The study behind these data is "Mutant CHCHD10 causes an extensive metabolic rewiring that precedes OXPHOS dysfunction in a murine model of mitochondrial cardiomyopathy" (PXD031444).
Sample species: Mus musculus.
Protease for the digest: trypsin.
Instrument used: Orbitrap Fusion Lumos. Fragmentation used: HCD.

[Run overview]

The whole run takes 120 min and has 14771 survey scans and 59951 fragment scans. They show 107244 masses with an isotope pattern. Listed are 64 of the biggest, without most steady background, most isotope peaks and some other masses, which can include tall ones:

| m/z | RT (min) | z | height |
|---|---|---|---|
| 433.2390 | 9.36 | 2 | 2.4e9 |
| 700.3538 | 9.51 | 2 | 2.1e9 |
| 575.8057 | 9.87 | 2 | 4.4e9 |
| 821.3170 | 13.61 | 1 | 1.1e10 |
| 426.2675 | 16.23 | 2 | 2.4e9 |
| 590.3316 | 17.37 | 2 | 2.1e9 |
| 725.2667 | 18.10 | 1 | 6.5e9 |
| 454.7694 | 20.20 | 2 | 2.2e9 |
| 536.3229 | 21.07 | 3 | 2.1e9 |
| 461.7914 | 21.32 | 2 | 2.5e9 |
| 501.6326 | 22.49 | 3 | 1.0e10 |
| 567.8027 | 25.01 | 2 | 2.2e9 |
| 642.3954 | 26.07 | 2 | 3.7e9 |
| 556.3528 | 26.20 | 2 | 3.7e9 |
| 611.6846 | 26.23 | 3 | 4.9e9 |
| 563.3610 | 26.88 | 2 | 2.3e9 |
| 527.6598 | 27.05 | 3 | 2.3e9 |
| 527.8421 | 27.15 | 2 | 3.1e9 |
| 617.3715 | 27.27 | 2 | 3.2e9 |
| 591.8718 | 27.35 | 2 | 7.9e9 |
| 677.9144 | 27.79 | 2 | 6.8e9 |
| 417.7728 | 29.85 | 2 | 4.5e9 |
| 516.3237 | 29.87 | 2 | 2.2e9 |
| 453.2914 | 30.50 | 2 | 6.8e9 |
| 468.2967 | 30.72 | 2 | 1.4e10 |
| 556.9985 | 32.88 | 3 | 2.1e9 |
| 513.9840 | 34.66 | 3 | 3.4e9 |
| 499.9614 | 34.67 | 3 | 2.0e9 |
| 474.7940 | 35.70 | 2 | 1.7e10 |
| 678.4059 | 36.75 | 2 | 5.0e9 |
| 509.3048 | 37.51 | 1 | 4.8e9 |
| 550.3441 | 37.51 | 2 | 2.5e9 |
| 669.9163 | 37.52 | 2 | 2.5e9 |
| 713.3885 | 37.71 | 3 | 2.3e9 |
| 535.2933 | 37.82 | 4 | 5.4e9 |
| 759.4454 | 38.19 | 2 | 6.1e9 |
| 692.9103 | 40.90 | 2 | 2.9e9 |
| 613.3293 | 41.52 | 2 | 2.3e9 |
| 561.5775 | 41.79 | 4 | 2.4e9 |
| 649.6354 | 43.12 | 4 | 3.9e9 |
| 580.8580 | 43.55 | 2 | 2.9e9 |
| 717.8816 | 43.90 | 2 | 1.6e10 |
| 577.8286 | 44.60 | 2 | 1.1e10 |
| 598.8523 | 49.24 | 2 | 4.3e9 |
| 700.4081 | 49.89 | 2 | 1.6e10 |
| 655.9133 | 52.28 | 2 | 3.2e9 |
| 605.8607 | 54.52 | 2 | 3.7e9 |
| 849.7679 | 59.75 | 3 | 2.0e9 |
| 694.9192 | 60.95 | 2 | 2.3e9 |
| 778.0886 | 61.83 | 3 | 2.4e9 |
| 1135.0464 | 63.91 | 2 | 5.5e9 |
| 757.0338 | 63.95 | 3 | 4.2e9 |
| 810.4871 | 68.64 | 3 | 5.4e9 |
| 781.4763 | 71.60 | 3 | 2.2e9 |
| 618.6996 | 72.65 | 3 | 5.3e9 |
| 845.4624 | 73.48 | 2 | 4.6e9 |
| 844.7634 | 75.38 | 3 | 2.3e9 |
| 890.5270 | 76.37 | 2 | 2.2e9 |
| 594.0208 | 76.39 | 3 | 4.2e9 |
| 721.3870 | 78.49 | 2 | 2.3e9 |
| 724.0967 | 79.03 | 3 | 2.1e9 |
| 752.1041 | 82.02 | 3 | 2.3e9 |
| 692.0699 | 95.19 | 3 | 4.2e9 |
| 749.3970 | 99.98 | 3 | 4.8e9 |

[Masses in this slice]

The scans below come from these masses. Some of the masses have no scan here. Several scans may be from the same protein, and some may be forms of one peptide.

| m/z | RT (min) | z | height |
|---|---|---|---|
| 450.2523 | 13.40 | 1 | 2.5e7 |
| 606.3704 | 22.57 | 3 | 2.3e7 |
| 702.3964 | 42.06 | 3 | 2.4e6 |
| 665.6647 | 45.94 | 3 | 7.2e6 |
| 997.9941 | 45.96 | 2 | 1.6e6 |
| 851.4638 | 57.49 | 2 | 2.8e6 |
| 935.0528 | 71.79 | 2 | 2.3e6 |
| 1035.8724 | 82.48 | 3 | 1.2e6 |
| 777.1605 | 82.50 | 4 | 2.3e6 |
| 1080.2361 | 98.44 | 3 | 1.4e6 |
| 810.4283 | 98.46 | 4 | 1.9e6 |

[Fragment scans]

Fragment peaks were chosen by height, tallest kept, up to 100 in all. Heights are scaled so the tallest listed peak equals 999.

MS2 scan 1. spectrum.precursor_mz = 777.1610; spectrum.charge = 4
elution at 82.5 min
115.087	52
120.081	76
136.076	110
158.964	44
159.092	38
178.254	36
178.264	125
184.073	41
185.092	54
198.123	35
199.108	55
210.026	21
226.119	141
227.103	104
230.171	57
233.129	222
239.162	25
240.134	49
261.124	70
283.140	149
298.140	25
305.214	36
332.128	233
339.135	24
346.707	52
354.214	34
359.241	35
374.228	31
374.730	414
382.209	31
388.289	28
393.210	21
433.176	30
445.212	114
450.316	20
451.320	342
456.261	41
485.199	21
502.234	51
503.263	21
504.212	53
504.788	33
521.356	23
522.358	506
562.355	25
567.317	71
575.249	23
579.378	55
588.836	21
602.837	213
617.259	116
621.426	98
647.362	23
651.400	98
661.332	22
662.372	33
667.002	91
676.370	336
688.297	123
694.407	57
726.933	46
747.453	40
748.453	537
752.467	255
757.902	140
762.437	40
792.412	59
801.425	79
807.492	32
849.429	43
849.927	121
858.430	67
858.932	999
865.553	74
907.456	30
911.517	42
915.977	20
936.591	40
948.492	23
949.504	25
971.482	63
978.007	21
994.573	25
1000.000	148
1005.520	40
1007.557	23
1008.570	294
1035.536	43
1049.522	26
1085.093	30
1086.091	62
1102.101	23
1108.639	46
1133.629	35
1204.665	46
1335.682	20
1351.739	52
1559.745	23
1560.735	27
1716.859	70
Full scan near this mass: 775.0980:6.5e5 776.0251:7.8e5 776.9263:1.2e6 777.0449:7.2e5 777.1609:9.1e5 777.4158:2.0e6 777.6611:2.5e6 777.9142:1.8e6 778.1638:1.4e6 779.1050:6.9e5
Proposed peptide: (+304.21)-RGPFELEAFYSDPQGVPYPEAK(+304.21)
Reliability: high, 99%
From: Heat shock protein 105 kDa (Hsph1, Q61699)
Annotation:
- y1, 451.320
- y2, 522.358
- y3, 651.400
- y4, 748.453
- y4^2+, 374.730
- y5, 911.517
- y5^2+, 456.261
- y6, 1008.570
- y6^2+, 504.788
- b7, 1133.629
- b7^2+, 567.317
- b8, 1204.665
- b8^2+, 602.837
- b9, 1351.739
- b9^2+, 676.370
- b10^2+, 757.902
- b11^2+, 801.425
- b12, 1716.859
- b12^2+, 858.932
- b13^2+, 907.456
- b14^2+, 971.482
- b15^2+, 1000.000
- y15-18^2+, 978.007
- b11-18^2+, 792.412
- b12-18^2+, 849.927
- internal-PQ-28, 198.123
- internal-PE-28, 199.108
- internal-PQ, 226.119
- internal-PE, 227.103
- internal-PY-28, 233.129
- internal-PY, 261.124
- internal-PQG, 283.140
- internal-PEA, 298.140
- internal-PQGV, 382.209
- Imm-F, 120.081
- Imm-Y, 136.076
- whole tag, 305.214

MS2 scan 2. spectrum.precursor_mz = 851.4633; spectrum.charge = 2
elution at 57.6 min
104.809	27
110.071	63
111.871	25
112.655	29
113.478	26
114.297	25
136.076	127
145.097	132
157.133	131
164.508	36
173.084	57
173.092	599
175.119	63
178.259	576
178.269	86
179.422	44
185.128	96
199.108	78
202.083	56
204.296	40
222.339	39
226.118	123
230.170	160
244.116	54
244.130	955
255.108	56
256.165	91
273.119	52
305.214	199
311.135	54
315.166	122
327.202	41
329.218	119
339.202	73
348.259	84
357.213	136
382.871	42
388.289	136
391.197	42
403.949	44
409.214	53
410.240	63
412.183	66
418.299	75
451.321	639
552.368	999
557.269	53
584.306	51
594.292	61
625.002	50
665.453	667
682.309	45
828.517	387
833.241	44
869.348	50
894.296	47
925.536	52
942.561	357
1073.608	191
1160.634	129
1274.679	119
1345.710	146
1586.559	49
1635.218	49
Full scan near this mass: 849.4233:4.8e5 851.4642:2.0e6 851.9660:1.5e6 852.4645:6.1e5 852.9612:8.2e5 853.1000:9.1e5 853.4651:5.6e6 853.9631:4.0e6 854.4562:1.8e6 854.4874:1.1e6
Proposed peptide: TAAIANSMNYLTK(+304.21)
Reliability: high, 99%
From: UDP-glucose:glycoprotein glucosyltransferase 1 (Uggt1, Q6P5E4)
Annotation:
- y1, 451.321
- y2, 552.368
- y3, 665.453
- y4, 828.517
- y5, 942.561
- y6, 1073.608
- y7, 1160.634
- y8, 1274.679
- y9, 1345.710
- b2, 173.092
- b3, 244.130
- b4, 357.213
- y5-17, 925.536
- b3-18, 226.118
- b4-18, 339.202
- b5-18, 410.240
- a2, 145.097
- a4, 329.218
- internal-AI-28, 157.133
- internal-AI, 185.128
- internal-NS, 202.083
- internal-ANS-18, 255.108
- internal-AAI, 256.165
- internal-ANS, 273.119
- internal-AAIA, 327.202
- internal-NYL, 391.197
- Imm-Y, 136.076
- whole tag, 305.214

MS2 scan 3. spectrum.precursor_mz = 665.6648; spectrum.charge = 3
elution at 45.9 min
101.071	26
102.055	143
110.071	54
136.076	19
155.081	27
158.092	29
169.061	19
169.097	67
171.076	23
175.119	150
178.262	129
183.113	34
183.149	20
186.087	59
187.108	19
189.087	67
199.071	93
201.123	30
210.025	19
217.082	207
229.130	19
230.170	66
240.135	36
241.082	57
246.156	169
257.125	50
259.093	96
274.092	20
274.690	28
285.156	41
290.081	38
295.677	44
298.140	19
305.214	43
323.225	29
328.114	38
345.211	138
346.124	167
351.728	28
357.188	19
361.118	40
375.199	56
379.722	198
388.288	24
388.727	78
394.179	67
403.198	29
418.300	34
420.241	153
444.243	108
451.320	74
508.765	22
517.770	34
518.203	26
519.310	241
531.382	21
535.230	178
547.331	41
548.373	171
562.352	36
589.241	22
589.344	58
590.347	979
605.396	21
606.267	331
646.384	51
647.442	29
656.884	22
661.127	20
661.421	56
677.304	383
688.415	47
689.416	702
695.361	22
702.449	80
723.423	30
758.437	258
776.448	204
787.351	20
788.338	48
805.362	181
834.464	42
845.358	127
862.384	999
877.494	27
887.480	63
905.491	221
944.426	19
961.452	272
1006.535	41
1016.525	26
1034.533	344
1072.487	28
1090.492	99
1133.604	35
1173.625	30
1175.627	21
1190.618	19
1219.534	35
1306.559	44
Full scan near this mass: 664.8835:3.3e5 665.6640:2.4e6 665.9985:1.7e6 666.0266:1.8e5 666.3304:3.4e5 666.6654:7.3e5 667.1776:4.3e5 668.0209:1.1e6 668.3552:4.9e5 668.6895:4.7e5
Proposed peptide: (+304.21)-DVAVSEEVGQAAC(+57.02)EAR
Reliability: high, 99%
From: Filamin-binding LIM protein 1 (Fblim1, Q71FD7)
Annotation:
- y1, 175.119
- y2, 246.156
- y3, 375.199
- y4, 535.230
- y5, 606.267
- y6, 677.304
- y7, 805.362
- y8, 862.384
- y9, 961.452
- y10, 1090.492
- y11, 1219.534
- y12, 1306.559
- b1, 420.241
- b2, 519.310
- b3, 590.347
- b4, 689.416
- b5, 776.448
- b6, 905.491
- b7, 1034.533
- b8, 1133.604
- b9, 1190.618
- y1-17, 158.092
- y2-17, 229.130
- y3-18, 357.188
- y4-17, 518.203
- y5-17, 589.241
- y7-18, 787.351
- y7-17, 788.338
- y7-18^2+, 394.179
- y8-17, 845.358
- y9-17, 944.426
- y10-18, 1072.487
- b5-18, 758.437
- b6-18, 887.480
- b7-18, 1016.525
- a3, 562.352
- a4, 661.421
- a6, 877.494
- a7, 1006.535
- internal-VS-18, 169.097
- internal-GQ, 186.087
- internal-VS, 187.108
- internal-SE-28, 189.087
- internal-SE-18, 199.071
- internal-SE, 217.082
- internal-EE-18, 241.082
- internal-GQA, 257.125
- internal-EE, 259.093
- internal-VGQ, 285.156
- internal-C(+57.02)E, 290.081
- internal-SEE-18, 328.114
- internal-SEE, 346.124
- internal-AC(+57.02)E, 361.118
- Imm-Q, 101.071
- Imm-E, 102.055
- whole tag, 305.214

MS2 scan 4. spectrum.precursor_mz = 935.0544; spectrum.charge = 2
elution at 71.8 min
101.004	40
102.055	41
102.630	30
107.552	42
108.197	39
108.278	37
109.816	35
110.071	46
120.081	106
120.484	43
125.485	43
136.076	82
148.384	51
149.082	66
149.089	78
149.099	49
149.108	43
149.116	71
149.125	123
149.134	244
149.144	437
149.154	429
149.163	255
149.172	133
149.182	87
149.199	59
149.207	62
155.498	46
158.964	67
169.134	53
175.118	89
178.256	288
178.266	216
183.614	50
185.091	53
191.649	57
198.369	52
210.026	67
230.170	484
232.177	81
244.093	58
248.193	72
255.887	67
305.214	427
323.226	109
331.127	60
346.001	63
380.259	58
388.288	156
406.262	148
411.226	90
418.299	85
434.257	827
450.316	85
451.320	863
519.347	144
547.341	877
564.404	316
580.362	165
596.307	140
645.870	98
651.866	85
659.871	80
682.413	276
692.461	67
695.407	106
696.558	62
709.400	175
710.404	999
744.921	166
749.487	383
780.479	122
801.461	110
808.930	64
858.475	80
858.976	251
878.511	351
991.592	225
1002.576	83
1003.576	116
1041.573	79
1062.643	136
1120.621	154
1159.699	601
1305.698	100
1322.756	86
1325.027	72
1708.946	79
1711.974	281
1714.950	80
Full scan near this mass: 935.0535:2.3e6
Proposed peptide: (+304.21)-ELYPALEGQLK(+304.21)
Reliability: high, 99%
From: UDP-glucose:glycoprotein glucosyltransferase 1 (Uggt1, Q6P5E4)
Annotation:
- y1, 451.320
- y2, 564.404
- y3, 692.461
- y4, 749.487
- y7, 1062.643
- y8, 1159.699
- y8^2+, 580.362
- y9, 1322.756
- b1, 434.257
- b2, 547.341
- b3, 710.404
- b6, 991.592
- b7, 1120.621
- b9, 1305.698
- a1, 406.262
- a2, 519.347
- a3, 682.413
- internal-PALE, 411.226
- internal-PALEGQ, 596.307
- Imm-E, 102.055
- Imm-Y, 136.076
- whole tag, 305.214

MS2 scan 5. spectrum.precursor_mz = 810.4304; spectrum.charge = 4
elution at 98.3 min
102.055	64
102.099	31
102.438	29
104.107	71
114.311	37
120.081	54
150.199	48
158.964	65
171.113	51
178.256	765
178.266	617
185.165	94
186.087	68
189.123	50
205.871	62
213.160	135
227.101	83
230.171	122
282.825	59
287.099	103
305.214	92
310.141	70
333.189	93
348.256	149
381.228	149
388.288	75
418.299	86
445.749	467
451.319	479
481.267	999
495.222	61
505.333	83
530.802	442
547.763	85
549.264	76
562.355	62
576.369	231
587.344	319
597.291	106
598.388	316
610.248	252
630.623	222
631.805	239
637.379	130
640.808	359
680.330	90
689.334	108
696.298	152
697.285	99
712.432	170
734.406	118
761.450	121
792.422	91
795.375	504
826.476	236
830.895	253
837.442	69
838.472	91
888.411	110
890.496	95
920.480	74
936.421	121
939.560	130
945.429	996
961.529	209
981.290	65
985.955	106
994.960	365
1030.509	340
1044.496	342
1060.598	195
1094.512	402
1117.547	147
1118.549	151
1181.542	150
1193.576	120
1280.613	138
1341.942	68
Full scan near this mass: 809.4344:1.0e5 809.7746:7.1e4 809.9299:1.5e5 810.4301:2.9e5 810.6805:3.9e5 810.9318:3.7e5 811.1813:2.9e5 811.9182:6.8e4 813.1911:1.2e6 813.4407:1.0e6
Proposed peptide: (+304.21)-IYSHDGTDSPPDANDVVVILNNFK(+304.21)
Reliability: high, 99%
From: UDP-glucose:glycoprotein glucosyltransferase 1 (Uggt1, Q6P5E4)
Annotation:
- y1, 451.319
- y2, 598.388
- y3, 712.432
- y4, 826.476
- y5, 939.560
- b1, 418.299
- b5, 920.480
- b8, 1193.576
- b8^2+, 597.291
- b9, 1280.613
- b9^2+, 640.808
- b10^2+, 689.334
- b12^2+, 795.375
- b13^2+, 830.895
- b15^2+, 945.429
- b16^2+, 994.960
- b17^2+, 1044.496
- b9-18^2+, 631.805
- b10-18^2+, 680.330
- b15-18^2+, 936.421
- b16-18^2+, 985.955
- internal-PPD, 310.141
- internal-PPDAN, 495.222
- internal-PPDAND, 610.248
- Imm-F, 120.081
- whole tag, 305.214

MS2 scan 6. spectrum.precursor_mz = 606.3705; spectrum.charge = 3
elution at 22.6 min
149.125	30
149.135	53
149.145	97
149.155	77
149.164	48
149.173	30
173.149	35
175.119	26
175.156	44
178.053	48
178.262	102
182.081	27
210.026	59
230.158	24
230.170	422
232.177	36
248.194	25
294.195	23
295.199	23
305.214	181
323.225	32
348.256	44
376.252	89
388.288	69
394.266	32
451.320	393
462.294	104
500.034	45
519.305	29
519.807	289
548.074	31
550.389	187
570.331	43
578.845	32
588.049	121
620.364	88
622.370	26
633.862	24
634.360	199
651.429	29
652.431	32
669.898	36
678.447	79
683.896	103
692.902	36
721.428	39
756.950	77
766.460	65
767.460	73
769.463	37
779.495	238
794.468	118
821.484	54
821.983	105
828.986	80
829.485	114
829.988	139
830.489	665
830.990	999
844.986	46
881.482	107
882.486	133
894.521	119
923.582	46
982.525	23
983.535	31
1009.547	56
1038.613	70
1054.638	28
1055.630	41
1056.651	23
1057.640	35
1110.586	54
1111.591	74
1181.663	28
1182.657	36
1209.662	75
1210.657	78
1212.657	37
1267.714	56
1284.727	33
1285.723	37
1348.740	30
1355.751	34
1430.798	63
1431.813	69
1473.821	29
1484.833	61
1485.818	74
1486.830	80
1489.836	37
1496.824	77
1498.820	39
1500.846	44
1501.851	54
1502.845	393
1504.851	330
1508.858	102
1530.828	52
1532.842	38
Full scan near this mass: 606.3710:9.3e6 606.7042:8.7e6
Proposed peptide: (+304.21)-AK(+304.21)DDTQVK(+304.21)
Reliability: high, 99%
From: UDP-glucose:glycoprotein glucosyltransferase 1 (Uggt1, Q6P5E4)
Annotation:
- y1, 451.320
- y2, 550.389
- y3, 678.447
- y4, 779.495
- y5, 894.521
- y6, 1009.547
- y7^2+, 721.428
- b1, 376.252
- b3, 923.582
- b3^2+, 462.294
- b4, 1038.613
- b4^2+, 519.807
- b5^2+, 570.331
- b6, 1267.714
- b6^2+, 634.360
- b7^2+, 683.896
- a1, 348.256
- whole tag, 305.214

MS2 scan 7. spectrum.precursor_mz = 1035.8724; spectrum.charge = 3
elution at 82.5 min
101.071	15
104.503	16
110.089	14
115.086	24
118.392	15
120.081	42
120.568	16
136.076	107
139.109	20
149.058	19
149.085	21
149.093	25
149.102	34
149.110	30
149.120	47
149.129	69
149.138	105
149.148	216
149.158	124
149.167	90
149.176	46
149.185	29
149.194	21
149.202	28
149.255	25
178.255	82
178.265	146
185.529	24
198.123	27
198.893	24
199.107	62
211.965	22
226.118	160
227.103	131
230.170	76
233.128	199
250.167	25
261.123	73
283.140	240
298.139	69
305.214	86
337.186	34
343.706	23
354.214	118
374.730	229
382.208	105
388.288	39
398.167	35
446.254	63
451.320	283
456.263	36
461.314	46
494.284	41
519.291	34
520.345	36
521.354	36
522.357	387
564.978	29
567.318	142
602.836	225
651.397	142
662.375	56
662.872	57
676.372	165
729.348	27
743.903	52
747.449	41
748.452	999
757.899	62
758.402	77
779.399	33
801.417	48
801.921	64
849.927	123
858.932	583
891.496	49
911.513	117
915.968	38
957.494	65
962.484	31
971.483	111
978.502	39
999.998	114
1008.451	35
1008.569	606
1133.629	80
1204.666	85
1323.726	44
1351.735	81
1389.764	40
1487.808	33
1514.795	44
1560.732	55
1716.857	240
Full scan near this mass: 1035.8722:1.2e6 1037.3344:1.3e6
The same neutral mass as scan 1, at another charge and at about the same time. The peaks in common include that scan's y1, y2, y3, y4, y4^2+, y5, y5^2+ and y6.
Proposed peptide: (+304.21)-RGPFELEAFYSDPQGVPYPEAK(+304.21)
Reliability: fairly high, 90%
From: Heat shock protein 105 kDa (Hsph1, Q61699)
Annotation:
- y1, 451.320
- y2, 522.357
- y3, 651.397
- y4, 748.452
- y4^2+, 374.730
- y5, 911.513
- y5^2+, 456.263
- y6, 1008.569
- y10, 1389.764
- b1, 461.314
- b5, 891.496
- b5^2+, 446.254
- b7, 1133.629
- b7^2+, 567.318
- b8, 1204.666
- b8^2+, 602.836
- b9, 1351.735
- b9^2+, 676.372
- b10, 1514.795
- b10^2+, 757.899
- b11^2+, 801.417
- b12, 1716.857
- b12^2+, 858.932
- b14^2+, 971.483
- b15^2+, 999.998
- y11-18^2+, 743.903
- b6-17^2+, 494.284
- b12-18^2+, 849.927
- b14-18^2+, 962.484
- internal-PQ-28, 198.123
- internal-PE-28, 199.107
- internal-PQ, 226.118
- internal-PE, 227.103
- internal-PY-28, 233.128
- internal-PY, 261.123
- internal-PQG, 283.140
- internal-PEA, 298.139
- internal-PQGV, 382.208
- internal-DPQG, 398.167
- Imm-Q, 101.071
- Imm-F, 120.081
- Imm-Y, 136.076
- whole tag, 305.214
- b10^2+ isotope, 758.402
- b11^2+ isotope, 801.921

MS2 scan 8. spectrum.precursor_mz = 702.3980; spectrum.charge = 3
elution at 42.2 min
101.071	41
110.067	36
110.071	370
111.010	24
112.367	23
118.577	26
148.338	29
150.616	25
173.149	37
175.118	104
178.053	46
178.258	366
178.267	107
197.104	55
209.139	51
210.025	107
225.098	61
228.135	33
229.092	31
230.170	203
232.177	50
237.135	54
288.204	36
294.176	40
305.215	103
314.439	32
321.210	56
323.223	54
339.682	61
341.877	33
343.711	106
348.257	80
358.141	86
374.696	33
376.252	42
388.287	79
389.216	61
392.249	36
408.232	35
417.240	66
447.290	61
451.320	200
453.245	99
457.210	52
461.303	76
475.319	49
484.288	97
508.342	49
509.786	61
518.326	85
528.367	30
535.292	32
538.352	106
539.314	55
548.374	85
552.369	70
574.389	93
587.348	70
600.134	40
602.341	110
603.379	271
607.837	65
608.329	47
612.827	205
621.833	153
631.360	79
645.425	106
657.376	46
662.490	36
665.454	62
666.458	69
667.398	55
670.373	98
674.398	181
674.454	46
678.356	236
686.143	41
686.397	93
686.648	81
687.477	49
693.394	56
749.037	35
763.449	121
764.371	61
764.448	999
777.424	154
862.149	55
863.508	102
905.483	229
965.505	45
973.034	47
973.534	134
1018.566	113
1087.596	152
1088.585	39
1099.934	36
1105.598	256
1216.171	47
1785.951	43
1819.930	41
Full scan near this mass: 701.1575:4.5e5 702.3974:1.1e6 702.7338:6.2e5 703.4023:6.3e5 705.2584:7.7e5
Proposed peptide: (+304.21)-AAAC(+57.02)VQLSHVPESK(+304.21)
Reliability: high, 99%
From: AHNAK nucleoprotein 2 (Ahnak2, A0A7N9VR94)
Annotation:
- y1, 451.320
- y2, 538.352
- y3, 667.398
- y4, 764.448
- y5, 863.508
- b1, 376.252
- b2, 447.290
- b3, 518.326
- b4, 678.356
- b5, 777.424
- b6, 905.483
- b7, 1018.566
- b8, 1105.598
- b9^2+, 621.833
- b9-18^2+, 612.827
- a1, 348.257
- Imm-Q, 101.071
- Imm-H, 110.071
- whole tag, 305.215

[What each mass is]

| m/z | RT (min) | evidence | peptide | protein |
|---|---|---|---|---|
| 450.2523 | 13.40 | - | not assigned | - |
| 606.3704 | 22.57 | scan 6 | (+304.21)-AK(+304.21)DDTQVK(+304.21) | Uggt1 |
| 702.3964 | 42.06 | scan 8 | (+304.21)-AAAC(+57.02)VQLSHVPESK(+304.21) | Ahnak2 |
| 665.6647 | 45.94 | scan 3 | (+304.21)-DVAVSEEVGQAAC(+57.02)EAR | Fblim1 |
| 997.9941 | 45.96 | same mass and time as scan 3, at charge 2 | (+304.21)-DVAVSEEVGQAAC(+57.02)EAR | Fblim1 |
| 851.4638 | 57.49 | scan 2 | TAAIANSMNYLTK(+304.21) | Uggt1 |
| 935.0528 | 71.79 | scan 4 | (+304.21)-ELYPALEGQLK(+304.21) | Uggt1 |
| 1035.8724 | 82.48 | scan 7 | (+304.21)-RGPFELEAFYSDPQGVPYPEAK(+304.21) | Hsph1 |
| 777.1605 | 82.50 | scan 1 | (+304.21)-RGPFELEAFYSDPQGVPYPEAK(+304.21) | Hsph1 |
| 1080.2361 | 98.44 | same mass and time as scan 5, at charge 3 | (+304.21)-IYSHDGTDSPPDANDVVVILNNFK(+304.21) | Uggt1 |
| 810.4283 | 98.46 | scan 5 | (+304.21)-IYSHDGTDSPPDANDVVVILNNFK(+304.21) | Uggt1 |

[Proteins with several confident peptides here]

- Scans 2, 4, 5 and 6: 4 peptides of UDP-glucose:glycoprotein glucosyltransferase 1 (Uggt1, Q6P5E4). These scans cover residues 257-264, 292-302, 732-744 and 1178-1201 of its 1551 residues.